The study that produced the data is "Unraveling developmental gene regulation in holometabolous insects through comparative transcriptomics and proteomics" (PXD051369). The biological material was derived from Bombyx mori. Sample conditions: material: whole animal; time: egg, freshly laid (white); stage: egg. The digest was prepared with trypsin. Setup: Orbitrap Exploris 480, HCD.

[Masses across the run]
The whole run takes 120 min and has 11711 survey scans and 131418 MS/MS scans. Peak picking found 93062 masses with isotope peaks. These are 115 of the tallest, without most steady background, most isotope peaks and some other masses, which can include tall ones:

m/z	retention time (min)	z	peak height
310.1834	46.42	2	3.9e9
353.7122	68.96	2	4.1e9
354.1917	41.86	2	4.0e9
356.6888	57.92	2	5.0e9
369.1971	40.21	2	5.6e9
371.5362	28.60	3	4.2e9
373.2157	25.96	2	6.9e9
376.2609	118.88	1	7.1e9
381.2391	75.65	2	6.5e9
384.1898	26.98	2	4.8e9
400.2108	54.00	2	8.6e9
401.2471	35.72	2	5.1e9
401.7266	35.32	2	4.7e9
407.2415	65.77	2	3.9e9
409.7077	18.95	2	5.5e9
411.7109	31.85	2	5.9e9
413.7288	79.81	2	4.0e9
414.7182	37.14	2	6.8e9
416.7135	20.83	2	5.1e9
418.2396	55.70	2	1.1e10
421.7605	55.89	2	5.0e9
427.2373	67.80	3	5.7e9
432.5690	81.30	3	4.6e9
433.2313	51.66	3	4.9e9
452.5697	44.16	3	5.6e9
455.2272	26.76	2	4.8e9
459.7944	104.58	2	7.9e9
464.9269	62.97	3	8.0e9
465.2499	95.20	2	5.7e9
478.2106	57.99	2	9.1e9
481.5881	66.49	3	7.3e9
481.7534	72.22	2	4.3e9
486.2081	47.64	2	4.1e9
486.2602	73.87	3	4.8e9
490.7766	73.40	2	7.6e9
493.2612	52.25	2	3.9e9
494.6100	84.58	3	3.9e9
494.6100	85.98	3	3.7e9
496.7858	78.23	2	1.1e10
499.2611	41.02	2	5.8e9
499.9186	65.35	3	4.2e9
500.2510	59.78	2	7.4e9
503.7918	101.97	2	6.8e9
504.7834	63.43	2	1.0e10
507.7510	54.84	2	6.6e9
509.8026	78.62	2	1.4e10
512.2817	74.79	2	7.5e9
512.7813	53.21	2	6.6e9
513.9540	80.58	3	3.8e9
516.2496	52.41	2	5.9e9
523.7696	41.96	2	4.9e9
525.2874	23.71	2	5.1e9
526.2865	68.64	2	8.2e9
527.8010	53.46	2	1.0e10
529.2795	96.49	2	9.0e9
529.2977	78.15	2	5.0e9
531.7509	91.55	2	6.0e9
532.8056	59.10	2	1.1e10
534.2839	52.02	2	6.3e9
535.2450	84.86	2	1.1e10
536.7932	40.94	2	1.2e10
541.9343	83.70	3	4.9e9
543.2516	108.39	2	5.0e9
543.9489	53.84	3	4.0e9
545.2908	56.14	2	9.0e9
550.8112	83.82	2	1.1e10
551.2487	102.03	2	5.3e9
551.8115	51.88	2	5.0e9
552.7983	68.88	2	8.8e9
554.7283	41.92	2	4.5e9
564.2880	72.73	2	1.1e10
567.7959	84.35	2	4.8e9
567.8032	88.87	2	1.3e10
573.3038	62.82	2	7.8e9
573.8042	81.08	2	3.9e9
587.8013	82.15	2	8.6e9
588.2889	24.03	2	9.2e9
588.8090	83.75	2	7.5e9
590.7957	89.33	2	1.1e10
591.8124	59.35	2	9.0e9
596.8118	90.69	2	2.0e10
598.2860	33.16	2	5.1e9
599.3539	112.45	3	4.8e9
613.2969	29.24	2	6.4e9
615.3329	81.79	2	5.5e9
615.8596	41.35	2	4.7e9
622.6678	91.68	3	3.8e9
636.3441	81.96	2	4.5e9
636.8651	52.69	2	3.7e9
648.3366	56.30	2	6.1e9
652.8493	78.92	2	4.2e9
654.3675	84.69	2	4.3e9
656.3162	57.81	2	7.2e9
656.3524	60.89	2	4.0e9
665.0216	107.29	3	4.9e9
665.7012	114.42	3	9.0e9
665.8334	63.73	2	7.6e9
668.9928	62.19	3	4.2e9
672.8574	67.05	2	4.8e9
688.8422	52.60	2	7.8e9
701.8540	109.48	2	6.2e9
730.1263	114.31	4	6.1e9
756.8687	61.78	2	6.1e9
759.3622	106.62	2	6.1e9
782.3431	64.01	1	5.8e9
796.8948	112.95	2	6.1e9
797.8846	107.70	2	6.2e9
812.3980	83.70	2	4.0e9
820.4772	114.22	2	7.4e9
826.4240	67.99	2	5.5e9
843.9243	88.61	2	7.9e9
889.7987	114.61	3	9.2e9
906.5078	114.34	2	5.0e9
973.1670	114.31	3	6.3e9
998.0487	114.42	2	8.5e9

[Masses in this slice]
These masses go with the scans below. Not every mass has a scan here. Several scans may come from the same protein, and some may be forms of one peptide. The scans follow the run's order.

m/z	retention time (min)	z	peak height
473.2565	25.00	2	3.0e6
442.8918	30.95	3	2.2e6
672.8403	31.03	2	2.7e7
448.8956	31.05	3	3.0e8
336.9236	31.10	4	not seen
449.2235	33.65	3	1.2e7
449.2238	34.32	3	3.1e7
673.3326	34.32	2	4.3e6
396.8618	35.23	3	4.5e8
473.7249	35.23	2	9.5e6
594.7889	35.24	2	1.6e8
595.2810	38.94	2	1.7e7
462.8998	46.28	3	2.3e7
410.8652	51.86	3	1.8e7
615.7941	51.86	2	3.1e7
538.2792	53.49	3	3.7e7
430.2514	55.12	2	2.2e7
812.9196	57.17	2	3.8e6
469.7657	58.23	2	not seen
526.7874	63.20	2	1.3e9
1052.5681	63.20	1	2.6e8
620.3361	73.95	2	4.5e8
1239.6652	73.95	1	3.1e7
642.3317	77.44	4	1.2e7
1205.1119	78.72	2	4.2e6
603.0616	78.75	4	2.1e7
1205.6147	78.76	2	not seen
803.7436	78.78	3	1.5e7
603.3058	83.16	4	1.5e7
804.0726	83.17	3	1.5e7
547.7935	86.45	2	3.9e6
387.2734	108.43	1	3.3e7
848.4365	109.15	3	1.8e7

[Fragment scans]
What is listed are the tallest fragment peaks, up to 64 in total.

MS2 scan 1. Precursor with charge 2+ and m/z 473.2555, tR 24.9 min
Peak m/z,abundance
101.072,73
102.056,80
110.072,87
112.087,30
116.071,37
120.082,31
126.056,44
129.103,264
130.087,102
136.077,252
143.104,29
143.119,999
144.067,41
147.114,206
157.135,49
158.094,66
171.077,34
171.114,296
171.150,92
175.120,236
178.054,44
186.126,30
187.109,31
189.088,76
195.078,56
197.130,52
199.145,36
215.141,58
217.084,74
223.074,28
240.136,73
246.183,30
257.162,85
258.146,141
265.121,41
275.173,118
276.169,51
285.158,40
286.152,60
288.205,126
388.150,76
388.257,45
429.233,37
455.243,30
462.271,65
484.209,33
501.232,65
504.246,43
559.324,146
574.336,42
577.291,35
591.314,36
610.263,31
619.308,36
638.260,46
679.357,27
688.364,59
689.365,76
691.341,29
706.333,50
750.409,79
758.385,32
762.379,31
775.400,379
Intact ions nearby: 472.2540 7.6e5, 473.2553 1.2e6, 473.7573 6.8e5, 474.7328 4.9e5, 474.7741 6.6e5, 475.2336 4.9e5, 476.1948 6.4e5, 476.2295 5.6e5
Best hit: AVSEGNIQK (99%)
Source protein: Apolipophorins (A0A8R2AKU9)
Assignments:
Imm-Q 101.072
Imm-E 102.056
y1-H2O 129.103
y1-NH3 130.087
a2 143.119
y1 147.114
b2 171.114
int. VS 187.109
int. SE-CO 189.088
int. SE 217.084
b3-H2O 240.136
y2-H2O 257.162
b3 258.146
y2 275.173
int. GNI 285.158
int. SEGN 388.150
y3 388.257
y5 559.324
y6 688.364
y7 775.400

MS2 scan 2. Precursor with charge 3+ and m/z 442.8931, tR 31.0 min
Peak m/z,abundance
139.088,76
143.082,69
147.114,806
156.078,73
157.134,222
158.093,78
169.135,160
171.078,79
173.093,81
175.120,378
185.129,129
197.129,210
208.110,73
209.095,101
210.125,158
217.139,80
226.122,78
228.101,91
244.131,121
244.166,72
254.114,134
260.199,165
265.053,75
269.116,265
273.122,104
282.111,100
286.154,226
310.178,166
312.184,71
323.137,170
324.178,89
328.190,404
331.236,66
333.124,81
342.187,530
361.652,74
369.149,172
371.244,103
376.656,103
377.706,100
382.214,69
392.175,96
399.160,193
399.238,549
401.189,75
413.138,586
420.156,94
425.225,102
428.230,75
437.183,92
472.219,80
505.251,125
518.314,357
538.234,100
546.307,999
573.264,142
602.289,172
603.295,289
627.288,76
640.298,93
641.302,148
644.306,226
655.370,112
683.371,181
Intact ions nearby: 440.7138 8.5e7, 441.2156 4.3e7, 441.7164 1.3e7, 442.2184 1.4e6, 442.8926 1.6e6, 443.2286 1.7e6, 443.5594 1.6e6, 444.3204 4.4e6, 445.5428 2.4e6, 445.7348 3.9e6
Best hit: RLEFHATND[-18.0106]NK (85%)
Source protein: Apolipophorins (A0A8R2AKU9)
Assignments:
y1 147.114
y3-NH3++ 171.078
y4-NH3++ 228.101
y2-NH3 244.131
b5++ 342.187
a3 371.244
b6++ 377.706
b3-NH3 382.214
b3 399.238
b7++ 428.230
y4 472.219
a4 518.314
b4 546.307
y5 573.264
y6 644.306
a5 655.370
b5 683.371

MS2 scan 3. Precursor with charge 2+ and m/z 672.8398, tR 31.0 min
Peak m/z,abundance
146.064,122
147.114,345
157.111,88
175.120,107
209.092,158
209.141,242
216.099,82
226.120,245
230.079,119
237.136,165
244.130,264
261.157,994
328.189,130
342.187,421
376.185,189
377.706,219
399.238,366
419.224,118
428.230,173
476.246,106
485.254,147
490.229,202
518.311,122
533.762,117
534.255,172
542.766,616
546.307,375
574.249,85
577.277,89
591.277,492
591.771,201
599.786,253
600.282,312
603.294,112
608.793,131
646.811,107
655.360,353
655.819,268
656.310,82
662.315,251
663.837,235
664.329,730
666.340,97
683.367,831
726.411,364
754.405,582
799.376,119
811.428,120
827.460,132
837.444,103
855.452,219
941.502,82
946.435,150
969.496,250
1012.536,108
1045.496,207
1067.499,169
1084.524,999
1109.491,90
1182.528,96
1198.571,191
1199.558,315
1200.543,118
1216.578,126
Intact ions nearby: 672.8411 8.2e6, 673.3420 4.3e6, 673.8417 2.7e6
Relative to scan 2, this peptide measures about 18.01 Da heavier. Shared peaks include scan 2's b3, b4, b5, b5++, b6++, b7++ and y1. Shifted by that mass: that scan's y4 to 490.229, y5 to 591.277, y6 to 662.315.
Best hit: RLEFHATNDNK (99%)
Source protein: Apolipophorins (A0A8R2AKU9)
Assignments:
y1 147.114
int. TN 216.099
int. ND 230.079
y2-NH3 244.130
y2 261.157
b5++ 342.187
y3 376.185
b6++ 377.706
b3 399.238
b7-H2O++ 419.224
b7++ 428.230
b8-H2O++ 476.246
b8++ 485.254
y4 490.229
a4 518.311
b9-H2O++ 533.762
b9-NH3++ 534.255
b9++ 542.766
b4 546.307
y5-NH3 574.249
y5 591.277
b10++ 599.786
b10++ iso1 600.282
y6 662.315
precursor-H2O++ 663.837
precursor-NH3++ 664.329
b5-NH3 666.340
b5 683.367
a6 726.411
b6 754.405
y7 799.376
a7 827.460
b7-H2O 837.444
b7 855.452
a8 941.502
b8 969.496
b9-NH3 1067.499
b9 1084.524
b10 1198.571

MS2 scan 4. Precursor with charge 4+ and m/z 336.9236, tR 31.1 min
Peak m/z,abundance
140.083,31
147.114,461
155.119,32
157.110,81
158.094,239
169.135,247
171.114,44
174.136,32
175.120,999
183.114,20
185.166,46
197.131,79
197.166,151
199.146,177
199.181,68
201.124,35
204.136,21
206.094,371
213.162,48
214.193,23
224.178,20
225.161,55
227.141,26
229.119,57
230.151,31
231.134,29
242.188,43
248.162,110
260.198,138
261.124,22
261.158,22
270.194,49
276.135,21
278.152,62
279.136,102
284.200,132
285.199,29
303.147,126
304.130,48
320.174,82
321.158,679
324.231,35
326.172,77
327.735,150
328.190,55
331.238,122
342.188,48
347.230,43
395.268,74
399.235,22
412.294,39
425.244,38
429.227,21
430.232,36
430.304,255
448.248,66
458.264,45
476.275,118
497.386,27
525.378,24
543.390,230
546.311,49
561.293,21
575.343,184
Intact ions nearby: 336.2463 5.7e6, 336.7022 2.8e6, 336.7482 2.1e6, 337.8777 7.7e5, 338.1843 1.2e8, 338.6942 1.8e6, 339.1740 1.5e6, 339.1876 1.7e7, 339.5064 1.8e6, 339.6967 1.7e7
Same neutral mass and time as scan 3, whose b3, b4, b5++ and y2 recur. So it is probably the same peptide, although on its own this scan gives no match.
Best hit: no peptide assigned

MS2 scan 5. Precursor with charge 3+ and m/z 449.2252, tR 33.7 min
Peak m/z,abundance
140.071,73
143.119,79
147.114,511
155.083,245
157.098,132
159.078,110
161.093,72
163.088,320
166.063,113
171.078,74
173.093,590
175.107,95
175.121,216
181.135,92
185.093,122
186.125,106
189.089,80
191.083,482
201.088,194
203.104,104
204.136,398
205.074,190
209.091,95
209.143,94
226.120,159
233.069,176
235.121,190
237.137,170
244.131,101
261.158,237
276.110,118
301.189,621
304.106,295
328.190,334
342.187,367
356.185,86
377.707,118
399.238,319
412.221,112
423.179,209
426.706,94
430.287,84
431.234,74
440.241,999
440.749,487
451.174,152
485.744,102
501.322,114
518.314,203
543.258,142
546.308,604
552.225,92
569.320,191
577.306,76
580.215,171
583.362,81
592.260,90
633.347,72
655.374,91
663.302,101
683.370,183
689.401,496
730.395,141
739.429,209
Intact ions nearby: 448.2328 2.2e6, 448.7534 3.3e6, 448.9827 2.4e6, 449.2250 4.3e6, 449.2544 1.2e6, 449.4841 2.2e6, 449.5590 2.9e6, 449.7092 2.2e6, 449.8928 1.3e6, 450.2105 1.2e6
Compared with scan 3, this peptide measures about 0.99 Da heavier. The peaks in common include scan 3's b3, b4, b5, b5++, b6++, y1 and y2. Shifted by that mass, divided by the ion's charge: scan 3's b8++ to 485.744, b9++ to 543.258, y5 to 592.260, y6 to 663.302.
Best hit: RLEFHATN[+0.9840]DNK (95%)
Source protein: Apolipophorins (A0A8R2AKU9)
Assignments:
y1 147.114
y2-NH3 244.131
y2 261.158
b5++ 342.187
b6++ 377.707
b3 399.238
b8++ 485.744
a4 518.314
b9++ 543.258
b4 546.308
y5 592.260
a5 655.374
y6 663.302
b5 683.370

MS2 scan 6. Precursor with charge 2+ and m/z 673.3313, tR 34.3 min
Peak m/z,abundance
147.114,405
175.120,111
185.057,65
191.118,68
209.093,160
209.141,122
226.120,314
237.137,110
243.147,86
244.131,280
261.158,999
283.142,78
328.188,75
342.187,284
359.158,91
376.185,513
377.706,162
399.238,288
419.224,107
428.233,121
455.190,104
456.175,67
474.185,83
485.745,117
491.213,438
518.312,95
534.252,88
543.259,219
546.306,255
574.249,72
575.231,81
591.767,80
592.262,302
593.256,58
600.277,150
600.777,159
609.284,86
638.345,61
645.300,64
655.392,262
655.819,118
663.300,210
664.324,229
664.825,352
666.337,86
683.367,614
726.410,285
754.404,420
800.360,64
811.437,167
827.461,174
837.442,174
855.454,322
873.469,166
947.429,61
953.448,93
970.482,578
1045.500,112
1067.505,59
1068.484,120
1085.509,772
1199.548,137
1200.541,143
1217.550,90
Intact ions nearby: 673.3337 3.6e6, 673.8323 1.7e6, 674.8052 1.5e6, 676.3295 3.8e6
Same neutral mass as scan 5, at another charge. The peaks in common include scan 5's b5++, b6++, b8++, b9++, y1, y2, y5 and y6.
Best hit: RLEFHATN[+0.9840]DNK (99%)
Source protein: Apolipophorins (A0A8R2AKU9)
Assignments:
y1 147.114
y2-H2O 243.147
y2-NH3 244.131
y2 261.158
b5++ 342.187
y3-NH3 359.158
y3 376.185
b6++ 377.706
b3 399.238
b7-H2O++ 419.224
b7++ 428.233
y4-NH3 474.185
b8++ 485.745
y4 491.213
a4 518.312
b9-H2O++ 534.252
b9++ 543.259
b4 546.306
y5-H2O 574.249
y5-NH3 575.231
b10-NH3++ 591.767
y5 592.262
b10++ 600.277
b10++ iso1 600.777
y6 663.300
precursor-H2O++ 664.324
precursor-NH3++ 664.825
b5-NH3 666.337
b5 683.367
a6 726.410
b6 754.404
y7 800.360
a7 827.461
b7-H2O 837.442
b7 855.454
y8 947.429
b8-NH3 953.448
b8 970.482
b9-H2O 1067.505
b9-NH3 1068.484
b9 1085.509
b10 1199.548
b10 iso1 1200.541

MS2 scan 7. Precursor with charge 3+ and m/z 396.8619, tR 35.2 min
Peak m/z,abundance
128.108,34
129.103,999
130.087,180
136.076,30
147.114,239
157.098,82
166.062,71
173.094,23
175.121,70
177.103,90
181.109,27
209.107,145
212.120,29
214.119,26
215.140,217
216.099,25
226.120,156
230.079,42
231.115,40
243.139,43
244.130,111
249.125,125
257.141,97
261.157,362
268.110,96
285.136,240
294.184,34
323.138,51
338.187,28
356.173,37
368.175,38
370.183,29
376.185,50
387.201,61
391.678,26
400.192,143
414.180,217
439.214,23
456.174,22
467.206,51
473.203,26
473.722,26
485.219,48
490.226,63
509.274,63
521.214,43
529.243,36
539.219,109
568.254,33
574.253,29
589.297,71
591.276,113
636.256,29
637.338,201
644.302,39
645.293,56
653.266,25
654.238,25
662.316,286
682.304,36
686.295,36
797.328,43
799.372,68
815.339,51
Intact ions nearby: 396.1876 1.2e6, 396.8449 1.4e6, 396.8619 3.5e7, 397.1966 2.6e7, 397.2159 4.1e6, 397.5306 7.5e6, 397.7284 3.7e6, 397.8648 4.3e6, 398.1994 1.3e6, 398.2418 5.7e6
Relative to scan 3, this peptide measures about 156.10 Da lighter. Shared peaks include scan 3's y1, y2, y3, y4, y5, y6 and y7. Moved by the same mass: scan 3's b3 to 243.139 (b2 here).
Best hit: LEFHATNDNK (99%)
Source protein: Apolipophorins (A0A8R2AKU9)
Assignments:
y1-H2O 129.103
y1-NH3 130.087
y1 147.114
a2 215.140
b2 243.139
y2-NH3 244.130
y2 261.157
int. FHA 356.173
y3 376.185
y7-NH3++ 391.678
y7++ 400.192
int. EFH 414.180
y4-NH3 473.203
y8++ 473.722
int. EFHA 485.219
y4 490.226
y9-H2O++ 529.243
y5-NH3 574.253
y5 591.276
y6-H2O 644.302
y6-NH3 645.293
y6 662.316
y7 799.372

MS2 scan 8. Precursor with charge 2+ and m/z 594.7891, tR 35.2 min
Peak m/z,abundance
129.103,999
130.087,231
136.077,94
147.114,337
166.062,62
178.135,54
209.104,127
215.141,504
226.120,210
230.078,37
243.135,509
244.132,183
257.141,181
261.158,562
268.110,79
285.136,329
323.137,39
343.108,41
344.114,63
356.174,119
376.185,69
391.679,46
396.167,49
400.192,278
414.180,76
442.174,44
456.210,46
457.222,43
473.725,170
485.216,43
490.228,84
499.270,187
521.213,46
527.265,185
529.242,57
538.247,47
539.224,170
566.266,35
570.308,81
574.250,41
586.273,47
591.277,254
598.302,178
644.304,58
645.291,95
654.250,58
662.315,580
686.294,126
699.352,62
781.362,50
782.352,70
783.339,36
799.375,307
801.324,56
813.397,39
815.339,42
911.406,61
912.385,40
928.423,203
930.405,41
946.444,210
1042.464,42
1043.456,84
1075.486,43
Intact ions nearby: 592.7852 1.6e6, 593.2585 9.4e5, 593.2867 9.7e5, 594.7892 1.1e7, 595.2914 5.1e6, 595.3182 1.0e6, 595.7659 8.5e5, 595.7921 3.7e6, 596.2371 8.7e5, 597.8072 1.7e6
Same neutral mass as scan 7, in a different charge state and at about the same time. Shared peaks include that scan's y2, y3, y4, y5, y6, y7, y7++ and y8++.
Best hit: LEFHATNDNK (99%)
Source protein: Apolipophorins (A0A8R2AKU9)
Assignments:
y1-H2O 129.103
y1-NH3 130.087
y1 147.114
int. HA 209.104
a2 215.141
int. ND 230.078
b2 243.135
y2-NH3 244.132
int. FH-CO 257.141
y2 261.158
int. FH 285.136
int. FHA 356.174
y3 376.185
y7-NH3++ 391.679
int. EFH-H2O 396.167
y7++ 400.192
int. EFH 414.180
int. FHAT 457.222
y8++ 473.725
int. EFHA 485.216
y4 490.228
a4 499.270
b4 527.265
y9-H2O++ 529.242
y9++ 538.247
a5 570.308
y5-NH3 574.250
precursor-NH3++ 586.273
y5 591.277
b5 598.302
y6-H2O 644.304
y6-NH3 645.291
y6 662.315
b6 699.352
y7-H2O 781.362
y7-NH3 782.352
y7 799.375
b7 813.397
b8 928.423
y8 946.444
b9 1042.464
y9 1075.486

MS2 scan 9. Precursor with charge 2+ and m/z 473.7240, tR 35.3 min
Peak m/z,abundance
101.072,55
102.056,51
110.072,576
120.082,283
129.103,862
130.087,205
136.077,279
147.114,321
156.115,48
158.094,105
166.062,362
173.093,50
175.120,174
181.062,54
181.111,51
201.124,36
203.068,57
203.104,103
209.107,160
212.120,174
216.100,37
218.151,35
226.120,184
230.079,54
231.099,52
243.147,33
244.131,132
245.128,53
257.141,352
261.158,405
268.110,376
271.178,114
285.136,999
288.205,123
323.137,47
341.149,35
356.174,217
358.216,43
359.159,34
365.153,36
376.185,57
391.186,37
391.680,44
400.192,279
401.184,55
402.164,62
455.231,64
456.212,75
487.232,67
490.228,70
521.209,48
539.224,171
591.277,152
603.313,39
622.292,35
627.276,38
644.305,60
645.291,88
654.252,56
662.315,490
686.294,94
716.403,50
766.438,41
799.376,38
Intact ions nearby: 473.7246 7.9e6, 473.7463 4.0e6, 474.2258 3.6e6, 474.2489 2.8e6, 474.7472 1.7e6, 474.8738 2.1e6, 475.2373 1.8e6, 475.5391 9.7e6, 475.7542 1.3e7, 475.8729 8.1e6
Compared with scan 8, the neutral mass is about 242.13 Da lighter. The two peak together, so the shorter may have broken off the longer in the ion source. Shared peaks include scan 8's y1, y2, y3, y4, y5, y6, y7 and y7++. Shifted by that mass: that scan's b4 to 285.136 (b2 here), b5 to 356.174 (b3 here), b8 to 686.294 (b6 here).
Best hit: FHATNDNK (99%)
Source protein: Apolipophorins (A0A8R2AKU9)
Assignments:
Imm-H 110.072
Imm-F 120.082
y1-H2O 129.103
y1-NH3 130.087
y1 147.114
int. AT 173.093
int. TN 216.100
int. ND 230.079
y2-H2O 243.147
y2-NH3 244.131
a2 257.141
y2 261.158
b2 285.136
b3 356.174
y3-NH3 359.159
y3 376.185
y7-H2O++ 391.186
y7-NH3++ 391.680
y7++ 400.192
int. ATND 402.164
y4 490.228
y5 591.277
y6-H2O 644.305
y6-NH3 645.291
y6 662.315
b6 686.294
y7 799.376

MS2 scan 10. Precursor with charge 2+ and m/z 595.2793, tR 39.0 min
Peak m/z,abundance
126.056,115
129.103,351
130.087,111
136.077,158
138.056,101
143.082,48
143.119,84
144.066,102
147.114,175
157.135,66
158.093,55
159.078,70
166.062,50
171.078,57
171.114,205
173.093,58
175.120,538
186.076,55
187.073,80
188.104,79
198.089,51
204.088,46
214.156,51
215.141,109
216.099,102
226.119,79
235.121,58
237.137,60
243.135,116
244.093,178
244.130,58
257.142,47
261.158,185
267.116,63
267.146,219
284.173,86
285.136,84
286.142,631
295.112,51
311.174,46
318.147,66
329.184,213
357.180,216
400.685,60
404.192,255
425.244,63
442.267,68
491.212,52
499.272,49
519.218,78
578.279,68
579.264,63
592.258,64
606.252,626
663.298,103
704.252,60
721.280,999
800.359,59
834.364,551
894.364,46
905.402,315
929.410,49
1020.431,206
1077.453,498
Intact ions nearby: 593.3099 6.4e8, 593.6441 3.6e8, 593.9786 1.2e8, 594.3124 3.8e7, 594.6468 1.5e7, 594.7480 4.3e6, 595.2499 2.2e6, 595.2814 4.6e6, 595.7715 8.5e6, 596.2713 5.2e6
Relative to scan 7, this peptide measures about 0.98 Da heavier. The peaks in common include scan 7's b2, y1 and y2. Shifted by that mass, divided by the ion's charge: scan 7's y4 to 491.212, y5 to 592.258, y6 to 663.298, y7 to 800.359, y7++ to 400.685.
Best hit: LEFHATN[+0.9840]DNK (85%)
Source protein: Apolipophorins (A0A8R2AKU9)
Assignments:
y1-H2O 129.103
y1-NH3 130.087
y1 147.114
a2 215.141
b2 243.135
y2-NH3 244.130
y2 261.158
y7++ 400.685
y4 491.212
y5 592.258
y6 663.298
y7 800.359
b8 929.410

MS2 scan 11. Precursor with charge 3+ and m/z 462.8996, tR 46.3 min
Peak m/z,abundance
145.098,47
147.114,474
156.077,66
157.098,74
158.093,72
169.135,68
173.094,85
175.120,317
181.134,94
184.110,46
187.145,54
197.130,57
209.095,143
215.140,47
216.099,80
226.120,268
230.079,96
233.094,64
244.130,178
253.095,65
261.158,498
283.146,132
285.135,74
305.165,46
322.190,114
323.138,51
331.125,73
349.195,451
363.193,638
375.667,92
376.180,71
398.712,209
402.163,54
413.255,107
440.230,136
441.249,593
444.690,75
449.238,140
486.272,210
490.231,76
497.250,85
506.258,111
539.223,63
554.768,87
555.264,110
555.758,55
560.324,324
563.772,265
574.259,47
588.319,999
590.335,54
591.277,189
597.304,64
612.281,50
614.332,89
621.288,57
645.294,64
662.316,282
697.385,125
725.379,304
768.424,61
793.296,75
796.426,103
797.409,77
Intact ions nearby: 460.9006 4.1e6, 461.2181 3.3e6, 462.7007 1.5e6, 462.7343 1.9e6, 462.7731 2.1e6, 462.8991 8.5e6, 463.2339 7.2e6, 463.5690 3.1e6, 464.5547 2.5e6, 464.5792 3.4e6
Compared with scan 3, the neutral mass is about 42.01 Da heavier. Shared peaks include that scan's y1, y2, y4, y5 and y6. Moved by the same mass, divided by the ion's charge: scan 3's b3 to 441.249, b4 to 588.319, b5 to 725.379, b5++ to 363.193, b6++ to 398.712.
Best hit: [+42.0106]-RLEFHATNDNK (80%)
Source protein: Apolipophorins (A0A8R2AKU9), if the peptide is right
Assignments:
int. AT-CO 145.098
y1 147.114
int. AT 173.094
int. TN 216.099
int. ND 230.079
y2-NH3 244.130
y2 261.158
int. FH 285.135
int. TND 331.125
b5++ 363.193
b6++ 398.712
int. ATND 402.163
a3 413.255
b7-H2O++ 440.230
b3 441.249
b7++ 449.238
y4 490.231
b8-H2O++ 497.250
b8++ 506.258
b9-H2O++ 554.768
b9-NH3++ 555.264
a4 560.324
b9++ 563.772
b4 588.319
y5 591.277
b10-NH3++ 612.281
y6-NH3 645.294
y6 662.316
a5 697.385
b5 725.379

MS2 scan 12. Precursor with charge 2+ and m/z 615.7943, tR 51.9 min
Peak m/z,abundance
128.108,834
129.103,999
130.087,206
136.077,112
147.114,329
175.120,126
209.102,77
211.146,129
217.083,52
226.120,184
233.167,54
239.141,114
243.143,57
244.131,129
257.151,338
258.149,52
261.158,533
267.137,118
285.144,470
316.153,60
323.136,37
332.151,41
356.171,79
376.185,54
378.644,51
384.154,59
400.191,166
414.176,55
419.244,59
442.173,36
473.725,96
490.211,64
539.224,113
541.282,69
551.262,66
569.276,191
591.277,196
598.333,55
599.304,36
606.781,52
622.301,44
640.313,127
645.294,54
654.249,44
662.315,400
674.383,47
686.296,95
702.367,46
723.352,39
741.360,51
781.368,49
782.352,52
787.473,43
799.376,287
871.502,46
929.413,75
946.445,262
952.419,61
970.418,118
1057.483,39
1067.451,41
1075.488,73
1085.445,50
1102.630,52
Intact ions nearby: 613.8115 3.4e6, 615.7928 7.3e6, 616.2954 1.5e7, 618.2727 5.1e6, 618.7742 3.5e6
Relative to scan 7, this peptide measures about 42.01 Da heavier. Recurring here: that scan's y1, y2, y3, y5, y6, y7, y7++ and y8++. Shifted by that mass: scan 7's b2 to 285.144.
Best hit: [+42.0106]-LEFHATNDNK (90%)
Source protein: Apolipophorins (A0A8R2AKU9)
Assignments:
a1 128.108
y1-H2O 129.103
y1-NH3 130.087
y1 147.114
y2-NH3 244.131
a2 257.151
y2 261.158
b2-H2O 267.137
b2 285.144
y3 376.185
y7++ 400.191
y8++ 473.725
a4 541.282
b4-H2O 551.262
b4 569.276
y5 591.277
b5-H2O 622.301
b5 640.313
y6-NH3 645.294
y6 662.315
b6-H2O 723.352
b6 741.360
y7-H2O 781.368
y7-NH3 782.352
y7 799.376
y8-NH3 929.413
y8 946.445
b8-H2O 952.419
y9-H2O 1057.483
b9-NH3 1067.451
y9 1075.488

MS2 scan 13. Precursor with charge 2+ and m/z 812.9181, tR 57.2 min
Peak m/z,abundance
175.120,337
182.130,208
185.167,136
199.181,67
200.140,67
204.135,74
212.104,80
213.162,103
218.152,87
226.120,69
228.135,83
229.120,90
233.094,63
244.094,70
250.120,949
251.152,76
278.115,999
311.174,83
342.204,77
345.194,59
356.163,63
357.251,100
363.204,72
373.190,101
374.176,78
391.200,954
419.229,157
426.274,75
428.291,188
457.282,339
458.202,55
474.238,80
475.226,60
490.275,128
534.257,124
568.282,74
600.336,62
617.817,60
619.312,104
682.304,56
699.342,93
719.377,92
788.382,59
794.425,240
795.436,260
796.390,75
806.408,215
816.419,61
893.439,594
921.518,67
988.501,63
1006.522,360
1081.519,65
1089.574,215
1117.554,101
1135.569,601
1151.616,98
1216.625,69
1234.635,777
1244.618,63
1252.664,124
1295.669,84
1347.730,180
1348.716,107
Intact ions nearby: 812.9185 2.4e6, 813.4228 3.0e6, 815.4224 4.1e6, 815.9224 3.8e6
Best hit: NYIVEISSK[+57.0215]DAGSGK (90%)
Source protein: Apolipophorins (A0A8R2AKU9)
Assignments:
int. IV-CO 185.167
y2 204.135
int. IV 213.162
int. VE 229.120
int. DAG 244.094
a2 250.120
b2 278.115
int. IVE 342.204
a3 363.204
b3-H2O 373.190
b3-NH3 374.176
b3 391.200
y5 419.229
b4 490.275
y6 534.257
y11++ 568.282
y12++ 617.817
b5 619.312
y7 719.377
y8-H2O 788.382
y8 806.408
y9 893.439
y10-H2O 988.501
y10 1006.522
y11-H2O 1117.554
y11 1135.569
y12-H2O 1216.625
y12 1234.635
y13 1347.730

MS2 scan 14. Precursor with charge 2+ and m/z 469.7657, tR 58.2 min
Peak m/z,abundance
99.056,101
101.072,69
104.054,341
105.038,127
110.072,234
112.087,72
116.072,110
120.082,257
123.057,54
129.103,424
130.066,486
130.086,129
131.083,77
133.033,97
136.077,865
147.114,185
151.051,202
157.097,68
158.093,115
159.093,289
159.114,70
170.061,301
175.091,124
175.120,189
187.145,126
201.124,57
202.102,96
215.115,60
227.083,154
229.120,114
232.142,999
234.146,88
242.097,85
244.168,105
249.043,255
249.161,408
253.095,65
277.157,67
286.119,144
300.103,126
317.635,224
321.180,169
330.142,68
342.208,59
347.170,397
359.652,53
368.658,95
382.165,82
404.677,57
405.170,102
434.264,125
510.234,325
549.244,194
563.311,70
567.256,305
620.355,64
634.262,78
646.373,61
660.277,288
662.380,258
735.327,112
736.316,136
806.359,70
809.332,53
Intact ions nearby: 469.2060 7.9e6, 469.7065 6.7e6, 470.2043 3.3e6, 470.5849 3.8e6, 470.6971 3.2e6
Best hit: YIVEISSK (95%)
Source protein: Apolipophorins (A0A8R2AKU9)
Assignments:
y1-H2O 129.103
y1-NH3 130.086
Imm-Y 136.077
y1 147.114
y2 234.146
a2 249.161
b2 277.157
y3 321.180
int. IVE 342.208
y4 434.264
y5 563.311
y6 662.380

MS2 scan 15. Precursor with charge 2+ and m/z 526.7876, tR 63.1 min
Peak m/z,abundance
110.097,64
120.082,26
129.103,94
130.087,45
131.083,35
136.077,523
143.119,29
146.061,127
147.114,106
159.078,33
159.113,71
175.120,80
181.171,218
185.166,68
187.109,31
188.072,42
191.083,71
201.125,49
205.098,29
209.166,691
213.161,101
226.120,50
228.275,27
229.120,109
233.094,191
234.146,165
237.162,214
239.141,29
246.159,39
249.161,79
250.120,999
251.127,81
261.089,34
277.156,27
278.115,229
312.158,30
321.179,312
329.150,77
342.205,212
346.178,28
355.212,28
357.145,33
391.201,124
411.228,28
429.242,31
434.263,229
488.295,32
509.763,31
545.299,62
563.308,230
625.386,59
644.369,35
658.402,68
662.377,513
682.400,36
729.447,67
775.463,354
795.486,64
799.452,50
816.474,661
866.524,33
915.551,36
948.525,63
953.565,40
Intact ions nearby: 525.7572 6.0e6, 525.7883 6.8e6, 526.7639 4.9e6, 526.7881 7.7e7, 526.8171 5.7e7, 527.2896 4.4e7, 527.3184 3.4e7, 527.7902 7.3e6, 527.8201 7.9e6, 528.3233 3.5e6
Against scan 14, the neutral mass is about 114.04 Da heavier. Recurring here: that scan's y1, y2, y3, y4, y5 and y6. Moved by the same mass: that scan's b2 to 391.201 (b3 here).
Best hit: NYIVEISSK (99%)
Source protein: Apolipophorins (A0A8R2AKU9)
Assignments:
y1-H2O 129.103
y1-NH3 130.087
Imm-Y 136.077
y1 147.114
int. IV-CO 185.166
int. IS 201.125
int. IV 213.161
int. VE 229.120
y2 234.146
int. YI-CO 249.161
a2 250.120
b2-NH3 261.089
int. YI 277.156
b2 278.115
y3 321.179
int. IVE 342.205
b3 391.201
y4 434.263
y5-H2O 545.299
y5 563.308
y6-H2O 644.369
y6 662.377
y7 775.463

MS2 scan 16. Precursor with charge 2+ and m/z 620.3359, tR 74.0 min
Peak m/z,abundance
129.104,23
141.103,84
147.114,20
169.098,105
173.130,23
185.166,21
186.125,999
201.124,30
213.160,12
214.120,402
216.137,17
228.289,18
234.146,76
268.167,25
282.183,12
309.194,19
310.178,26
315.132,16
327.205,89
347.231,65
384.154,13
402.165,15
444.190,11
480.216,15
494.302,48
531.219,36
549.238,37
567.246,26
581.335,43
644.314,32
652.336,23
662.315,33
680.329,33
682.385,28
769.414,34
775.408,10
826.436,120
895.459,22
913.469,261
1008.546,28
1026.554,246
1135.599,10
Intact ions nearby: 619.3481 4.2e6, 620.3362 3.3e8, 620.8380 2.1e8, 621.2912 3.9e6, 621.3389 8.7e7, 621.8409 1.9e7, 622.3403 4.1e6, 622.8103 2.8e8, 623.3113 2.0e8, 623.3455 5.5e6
Best hit: NVLSGSTSFISK (99%)
Source protein: Apolipophorins (A0A8R2AKU9)
Assignments:
y1-H2O 129.104
y1 147.114
int. LS-CO 173.130
int. VL-CO 185.166
a2 186.125
int. LS 201.124
int. VL 213.160
b2 214.120
y2-H2O 216.137
y2 234.146
b3-H2O 309.194
b3-NH3 310.178
b3 327.205
y3 347.231
y4 494.302
y5 581.335
y6 682.385
y7 769.414
y8 826.436
y9-H2O 895.459
y9 913.469
y10-H2O 1008.546
y10 1026.554

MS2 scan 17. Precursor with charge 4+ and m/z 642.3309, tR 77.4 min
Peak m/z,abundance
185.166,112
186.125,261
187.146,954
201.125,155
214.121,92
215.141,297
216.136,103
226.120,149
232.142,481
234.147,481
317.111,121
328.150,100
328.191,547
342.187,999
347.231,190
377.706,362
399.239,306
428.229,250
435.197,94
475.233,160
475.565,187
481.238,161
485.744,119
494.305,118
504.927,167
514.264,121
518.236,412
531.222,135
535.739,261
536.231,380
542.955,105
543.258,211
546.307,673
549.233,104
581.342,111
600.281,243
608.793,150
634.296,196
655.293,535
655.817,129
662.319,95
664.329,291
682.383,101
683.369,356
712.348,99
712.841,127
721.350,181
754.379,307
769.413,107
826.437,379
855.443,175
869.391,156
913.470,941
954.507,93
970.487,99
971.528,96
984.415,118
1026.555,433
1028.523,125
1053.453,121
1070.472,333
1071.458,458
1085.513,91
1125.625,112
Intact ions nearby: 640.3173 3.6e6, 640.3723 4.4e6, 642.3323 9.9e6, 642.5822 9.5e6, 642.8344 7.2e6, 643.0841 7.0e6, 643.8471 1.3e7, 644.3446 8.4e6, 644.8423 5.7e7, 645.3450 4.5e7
Against scan 5, the neutral mass is about 1220.64 Da heavier. Recurring here: that scan's b3, b4, b5, b5++, b6++, b8++ and b9++.
Best hit: RLEFHATN[+0.9840]DNKNVLSGSTSFISK (98%)
Source protein: Apolipophorins (A0A8R2AKU9)
Assignments:
int. NV-CO 186.125
int. LS 201.125
int. NV 214.121
y2-H2O 216.136
y2 234.147
b5++ 342.187
y3 347.231
b6++ 377.706
b3 399.239
b7++ 428.229
b12+++ 481.238
b8++ 485.744
y4 494.305
b13+++ 514.264
b9++ 543.258
b4 546.307
b10++ 600.281
b11-NH3++ 655.817
b11++ 664.329
y6 682.383
b5 683.369
b12-H2O++ 712.348
b12-NH3++ 712.841
b12++ 721.350
y7 769.413
y8 826.437
y9 913.470
b8 970.487
y10 1026.555
b9 1085.513
y11 1125.625

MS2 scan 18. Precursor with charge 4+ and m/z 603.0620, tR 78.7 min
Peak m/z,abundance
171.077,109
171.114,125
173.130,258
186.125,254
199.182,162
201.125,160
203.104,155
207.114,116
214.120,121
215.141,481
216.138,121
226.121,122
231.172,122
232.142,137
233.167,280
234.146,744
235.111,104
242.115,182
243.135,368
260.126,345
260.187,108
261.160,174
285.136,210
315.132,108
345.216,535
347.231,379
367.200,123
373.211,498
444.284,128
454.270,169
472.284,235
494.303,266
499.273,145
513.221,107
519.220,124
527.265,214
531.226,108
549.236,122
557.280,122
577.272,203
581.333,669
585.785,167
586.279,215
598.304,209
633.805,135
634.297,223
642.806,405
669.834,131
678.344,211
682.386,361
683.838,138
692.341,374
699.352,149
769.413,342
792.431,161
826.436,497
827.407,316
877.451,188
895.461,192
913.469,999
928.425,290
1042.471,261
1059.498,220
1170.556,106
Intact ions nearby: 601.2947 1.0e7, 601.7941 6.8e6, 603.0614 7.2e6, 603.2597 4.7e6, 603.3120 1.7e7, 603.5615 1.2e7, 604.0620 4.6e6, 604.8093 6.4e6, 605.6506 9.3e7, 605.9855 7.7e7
Against scan 16, the neutral mass is about 1169.56 Da heavier. The peaks in common include that scan's y2, y3, y4, y5, y6, y7, y8 and y9.
Best hit: LEFHATNDNKNVLSGSTSFISK (99%)
Source protein: Apolipophorins (A0A8R2AKU9)
Assignments:
int. LS-CO 173.130
int. NV-CO 186.125
int. LS 201.125
int. SF-CO 207.114
int. NV 214.120
a2 215.141
y2-H2O 216.138
int. FI-CO 233.167
y2 234.146
int. SF 235.111
b2 243.135
int. FI 261.160
int. FH 285.136
y3 347.231
y4 494.303
a4 499.273
b9-NH3++ 513.221
b4 527.265
b10-NH3++ 577.272
y5 581.333
b10++ 585.785
b5 598.304
b11-H2O++ 633.805
b11-NH3++ 634.297
b11++ 642.806
y6 682.386
b12++ 692.341
b6 699.352
y7 769.413
y8 826.436
y9-H2O 895.461
y9 913.469
b8 928.425
b9 1042.471
b10 1170.556

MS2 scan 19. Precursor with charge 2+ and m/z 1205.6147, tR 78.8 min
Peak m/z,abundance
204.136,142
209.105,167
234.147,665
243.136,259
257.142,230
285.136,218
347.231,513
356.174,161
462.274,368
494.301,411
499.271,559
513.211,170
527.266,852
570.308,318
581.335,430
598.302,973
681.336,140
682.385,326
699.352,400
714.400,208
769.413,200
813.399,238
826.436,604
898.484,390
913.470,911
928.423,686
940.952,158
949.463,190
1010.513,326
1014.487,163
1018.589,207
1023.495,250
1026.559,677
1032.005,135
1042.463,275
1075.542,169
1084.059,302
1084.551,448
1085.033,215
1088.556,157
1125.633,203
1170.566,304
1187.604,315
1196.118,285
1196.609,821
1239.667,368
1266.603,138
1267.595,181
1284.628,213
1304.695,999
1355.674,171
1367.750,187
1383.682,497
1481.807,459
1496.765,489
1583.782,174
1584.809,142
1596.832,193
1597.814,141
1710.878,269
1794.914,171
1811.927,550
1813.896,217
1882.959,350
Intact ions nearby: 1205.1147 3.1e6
Best hit: LEFHATNDNKNVLSGSTSFISK via the M+1 peak (99%)
Source protein: Apolipophorins (A0A8R2AKU9)
Assignments:
int. HA 209.105
y2 234.147
b2 243.136
int. FH-CO 257.142
int. FH 285.136
y3 347.231
int. FHA 356.174
y4 494.301
a4 499.271
b4 527.266
a5 570.308
y5 581.335
b5 598.302
b6-H2O 681.336
y6 682.385
b6 699.352
y7 769.413
b7 813.399
y8 826.436
y9 913.470
b8 928.423
b18-H2O++ 949.463
y19++ 1010.513
b19-NH3++ 1023.495
y10 1026.559
b19++ 1032.005
b9 1042.463
y20-NH3++ 1075.542
y20++ 1084.059
y20++ iso1 1084.551
b20++ 1088.556
y11 1125.633
b10 1170.566
precursor-H2O++ 1196.118
precursor-NH3++ 1196.609
y12 1239.667
b11-H2O 1266.603
b11-NH3 1267.595
a12 1355.674
y13 1367.750
b12 1383.682
y14 1481.807
b13 1496.765
b14 1583.782
y15 1596.832
y16 1710.878
y17-NH3 1794.914
y17 1811.927
y18 1882.959

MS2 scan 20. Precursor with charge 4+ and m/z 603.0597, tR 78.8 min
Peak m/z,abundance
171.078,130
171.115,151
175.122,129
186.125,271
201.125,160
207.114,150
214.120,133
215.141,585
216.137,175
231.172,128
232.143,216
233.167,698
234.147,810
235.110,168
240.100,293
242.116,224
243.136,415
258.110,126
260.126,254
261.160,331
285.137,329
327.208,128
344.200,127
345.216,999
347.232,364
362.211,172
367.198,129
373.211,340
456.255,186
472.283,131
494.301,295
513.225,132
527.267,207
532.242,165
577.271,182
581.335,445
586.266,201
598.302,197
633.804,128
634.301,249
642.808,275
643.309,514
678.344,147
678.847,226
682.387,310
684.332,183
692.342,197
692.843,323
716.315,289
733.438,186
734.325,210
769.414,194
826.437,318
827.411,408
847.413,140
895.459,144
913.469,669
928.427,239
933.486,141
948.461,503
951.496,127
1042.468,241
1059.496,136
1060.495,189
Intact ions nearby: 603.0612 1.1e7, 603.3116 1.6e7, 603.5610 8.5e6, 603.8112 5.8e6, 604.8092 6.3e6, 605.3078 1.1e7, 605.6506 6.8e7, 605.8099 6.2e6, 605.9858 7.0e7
Same precursor as scan 18 and at about the same time. The peaks in common include scan 18's y2, y3, y4, y5, y6, y7, y8 and y9.
Best hit: LEFHATNDNKNVLSGSTSFISK (99%)
Source protein: Apolipophorins (A0A8R2AKU9)
Assignments:
int. NV-CO 186.125
int. LS 201.125
int. SF-CO 207.114
int. NV 214.120
a2 215.141
y2-H2O 216.137
int. FI-CO 233.167
y2 234.147
int. SF 235.110
b2 243.136
int. FI 261.160
int. FH 285.137
int. NVL 327.208
y3 347.232
a3 362.211
y4 494.301
b9-NH3++ 513.225
b4 527.267
b10-NH3++ 577.271
y5 581.335
b5 598.302
b11-H2O++ 633.804
b11++ 642.808
y6 682.387
b12++ 692.342
b12++ iso1 692.843
y7 769.414
y8 826.437
y9-H2O 895.459
y9 913.469
b8 928.427
b9 1042.468

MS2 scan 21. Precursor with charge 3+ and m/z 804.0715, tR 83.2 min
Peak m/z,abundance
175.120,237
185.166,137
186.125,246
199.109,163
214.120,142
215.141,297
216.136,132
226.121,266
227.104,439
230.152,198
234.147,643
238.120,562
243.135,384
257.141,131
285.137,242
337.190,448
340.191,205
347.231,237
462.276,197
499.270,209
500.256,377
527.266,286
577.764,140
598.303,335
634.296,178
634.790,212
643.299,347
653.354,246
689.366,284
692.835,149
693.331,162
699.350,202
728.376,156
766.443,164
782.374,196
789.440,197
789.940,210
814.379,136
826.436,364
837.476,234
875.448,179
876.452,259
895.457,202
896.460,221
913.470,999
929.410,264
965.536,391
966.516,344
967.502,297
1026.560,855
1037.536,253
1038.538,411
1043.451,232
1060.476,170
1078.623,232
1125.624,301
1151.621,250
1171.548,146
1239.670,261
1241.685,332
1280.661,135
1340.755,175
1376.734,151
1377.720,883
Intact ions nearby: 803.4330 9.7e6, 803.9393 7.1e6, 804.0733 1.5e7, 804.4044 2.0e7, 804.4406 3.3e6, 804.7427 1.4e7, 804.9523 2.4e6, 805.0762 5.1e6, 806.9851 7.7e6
Relative to scan 18, this peptide measures about 0.97 Da heavier. Shared peaks include that scan's b2, b4, b5, b6, y2, y3, y8 and y9. Moved by the same mass, divided by the ion's charge: that scan's b8 to 929.410, b9 to 1043.451, b10 to 1171.548, b11++ to 643.299, b12++ to 692.835.
Best hit: LEFHATN[+0.9840]DNKNVLSGSTSFISK (98%)
Source protein: Apolipophorins (A0A8R2AKU9)
Assignments:
int. NV-CO 186.125
int. NV 214.120
a2 215.141
y2-H2O 216.136
y2 234.147
b2 243.135
int. FH-CO 257.141
int. FH 285.137
y3 347.231
a4 499.270
b4 527.266
b10-NH3++ 577.764
b5 598.303
b11-H2O++ 634.296
b11-NH3++ 634.790
b11++ 643.299
b12++ 692.835
b12++ iso1 693.331
b6 699.350
b7 814.379
y8 826.436
y9-H2O 895.457
y9-H2O iso1 896.460
y9 913.470
b8 929.410
y10 1026.560
b9 1043.451
y11 1125.624
b10 1171.548
y12 1239.670

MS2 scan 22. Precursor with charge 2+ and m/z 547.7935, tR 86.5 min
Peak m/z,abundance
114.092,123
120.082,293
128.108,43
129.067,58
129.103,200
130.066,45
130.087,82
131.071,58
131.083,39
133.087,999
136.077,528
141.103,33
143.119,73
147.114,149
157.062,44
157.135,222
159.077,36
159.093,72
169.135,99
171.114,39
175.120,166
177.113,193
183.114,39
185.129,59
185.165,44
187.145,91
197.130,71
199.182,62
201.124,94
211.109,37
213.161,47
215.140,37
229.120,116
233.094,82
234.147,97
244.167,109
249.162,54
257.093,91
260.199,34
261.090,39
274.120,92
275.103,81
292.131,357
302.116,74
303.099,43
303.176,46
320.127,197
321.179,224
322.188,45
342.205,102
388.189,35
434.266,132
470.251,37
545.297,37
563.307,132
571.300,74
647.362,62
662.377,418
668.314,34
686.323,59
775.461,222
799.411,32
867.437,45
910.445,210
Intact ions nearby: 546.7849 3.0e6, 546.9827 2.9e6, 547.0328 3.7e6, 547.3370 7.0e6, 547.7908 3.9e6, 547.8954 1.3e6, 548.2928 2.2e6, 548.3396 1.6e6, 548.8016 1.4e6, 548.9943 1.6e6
Against scan 15, the neutral mass is about 42.01 Da heavier. The peaks in common include scan 15's y1, y2, y3, y4, y5, y6 and y7. Shifted by that mass: that scan's b2 to 320.127.
Best hit: [+42.0106]-NYIVEISSK (85%)
Source protein: Apolipophorins (A0A8R2AKU9)
Assignments:
a1 129.067
y1-H2O 129.103
y1-NH3 130.087
Imm-Y 136.077
y1 147.114
b1 157.062
y2 234.147
a2 292.131
b2-H2O 302.116
b2-NH3 303.099
b2 320.127
y3 321.179
int. IVE 342.205
y4 434.266
y5-H2O 545.297
y5 563.307
y6 662.377
y7 775.461

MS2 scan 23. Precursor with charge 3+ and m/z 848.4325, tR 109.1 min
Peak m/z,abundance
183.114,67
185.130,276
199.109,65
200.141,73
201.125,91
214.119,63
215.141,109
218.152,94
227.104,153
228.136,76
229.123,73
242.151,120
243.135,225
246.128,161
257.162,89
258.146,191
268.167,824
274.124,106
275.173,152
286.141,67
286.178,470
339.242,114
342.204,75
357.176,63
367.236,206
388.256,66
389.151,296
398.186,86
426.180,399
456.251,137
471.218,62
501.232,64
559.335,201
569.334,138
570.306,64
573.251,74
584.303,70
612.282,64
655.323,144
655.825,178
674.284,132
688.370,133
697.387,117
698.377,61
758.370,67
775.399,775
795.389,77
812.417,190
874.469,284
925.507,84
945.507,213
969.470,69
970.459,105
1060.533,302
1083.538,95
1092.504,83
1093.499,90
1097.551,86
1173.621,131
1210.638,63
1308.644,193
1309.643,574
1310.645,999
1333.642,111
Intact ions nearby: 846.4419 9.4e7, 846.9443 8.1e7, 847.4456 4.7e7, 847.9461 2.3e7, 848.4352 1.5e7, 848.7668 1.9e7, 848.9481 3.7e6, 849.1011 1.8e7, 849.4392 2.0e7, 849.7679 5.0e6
Compared with scan 1, this peptide measures about 1597.78 Da heavier. Shared peaks include scan 1's y2, y3, y6 and y7.
Best hit: IEVNLQDIN[+0.9840]GIC[+57.0215]LDAVSEGNIQK (95%)
Source protein: Apolipophorins (A0A8R2AKU9)
Assignments:
a2 215.141
b2 243.135
y2-H2O 257.162
y2-NH3 258.146
y2 275.173
int. IN[+0.9840]G 286.141
b3 342.204
int. LQD 357.176
y3 388.256
int. C[+57.0215]LD 389.151
b4 456.251
b5 569.334
y6 688.370
b6 697.387
y7-NH3 758.370
y7 775.399
b7-NH3 795.389
b7 812.417
y8 874.469
b8 925.507
y9 945.507
y10 1060.533
b10 1097.551
y11 1173.621
b11 1210.638
y12 1333.642

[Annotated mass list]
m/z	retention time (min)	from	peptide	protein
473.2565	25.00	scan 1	AVSEGNIQK	Apolipophorins (A0A8R2AKU9)
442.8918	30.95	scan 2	RLEFHATND[-18.0106]NK	Apolipophorins (A0A8R2AKU9)
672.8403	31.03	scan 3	RLEFHATNDNK	Apolipophorins (A0A8R2AKU9)
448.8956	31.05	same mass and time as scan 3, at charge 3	RLEFHATNDNK	Apolipophorins (A0A8R2AKU9)
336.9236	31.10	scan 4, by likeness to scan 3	RLEFHATNDNK	Apolipophorins (A0A8R2AKU9)
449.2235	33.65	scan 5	RLEFHATN[+0.9840]DNK	Apolipophorins (A0A8R2AKU9)
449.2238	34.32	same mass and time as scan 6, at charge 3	RLEFHATN[+0.9840]DNK	Apolipophorins (A0A8R2AKU9)
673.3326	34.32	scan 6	RLEFHATN[+0.9840]DNK	Apolipophorins (A0A8R2AKU9)
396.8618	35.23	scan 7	LEFHATNDNK	Apolipophorins (A0A8R2AKU9)
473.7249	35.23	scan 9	FHATNDNK	Apolipophorins (A0A8R2AKU9)
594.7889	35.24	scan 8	LEFHATNDNK	Apolipophorins (A0A8R2AKU9)
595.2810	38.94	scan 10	LEFHATN[+0.9840]DNK	Apolipophorins (A0A8R2AKU9)
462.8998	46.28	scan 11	[+42.0106]-RLEFHATNDNK (uncertain)	Apolipophorins (A0A8R2AKU9), if the peptide is right
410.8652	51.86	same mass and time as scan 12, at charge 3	[+42.0106]-LEFHATNDNK	Apolipophorins (A0A8R2AKU9)
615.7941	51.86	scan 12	[+42.0106]-LEFHATNDNK	Apolipophorins (A0A8R2AKU9)
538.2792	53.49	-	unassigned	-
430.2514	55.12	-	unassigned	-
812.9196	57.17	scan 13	NYIVEISSK[+57.0215]DAGSGK	Apolipophorins (A0A8R2AKU9)
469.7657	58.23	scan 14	YIVEISSK	Apolipophorins (A0A8R2AKU9)
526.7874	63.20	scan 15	NYIVEISSK	Apolipophorins (A0A8R2AKU9)
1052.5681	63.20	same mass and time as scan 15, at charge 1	NYIVEISSK	Apolipophorins (A0A8R2AKU9)
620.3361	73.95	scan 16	NVLSGSTSFISK	Apolipophorins (A0A8R2AKU9)
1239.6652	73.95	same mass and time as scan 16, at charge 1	NVLSGSTSFISK	Apolipophorins (A0A8R2AKU9)
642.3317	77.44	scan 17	RLEFHATN[+0.9840]DNKNVLSGSTSFISK	Apolipophorins (A0A8R2AKU9)
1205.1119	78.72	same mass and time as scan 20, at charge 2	LEFHATNDNKNVLSGSTSFISK	Apolipophorins (A0A8R2AKU9)
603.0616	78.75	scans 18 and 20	LEFHATNDNKNVLSGSTSFISK	Apolipophorins (A0A8R2AKU9)
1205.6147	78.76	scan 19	LEFHATNDNKNVLSGSTSFISK via the M+1 peak	Apolipophorins (A0A8R2AKU9)
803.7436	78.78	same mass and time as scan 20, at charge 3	LEFHATNDNKNVLSGSTSFISK	Apolipophorins (A0A8R2AKU9)
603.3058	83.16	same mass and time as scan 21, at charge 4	LEFHATN[+0.9840]DNKNVLSGSTSFISK	Apolipophorins (A0A8R2AKU9)
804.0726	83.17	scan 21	LEFHATN[+0.9840]DNKNVLSGSTSFISK	Apolipophorins (A0A8R2AKU9)
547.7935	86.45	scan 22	[+42.0106]-NYIVEISSK	Apolipophorins (A0A8R2AKU9)
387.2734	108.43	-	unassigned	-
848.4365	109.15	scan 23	IEVNLQDIN[+0.9840]GIC[+57.0215]LDAVSEGNIQK	Apolipophorins (A0A8R2AKU9)

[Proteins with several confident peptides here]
- Scans 1, 2, 3, 5, 6, 7, 8, 9, 10, 12, 13, 14, 15, 16, 17, 18, 19, 20, 21, 22 and 23: 11 peptides of Apolipophorins (A0A8R2AKU9). These scans cover residues 1910-1932 and 1950-1987 of its 3314 residues. Scan 11 may belong here too.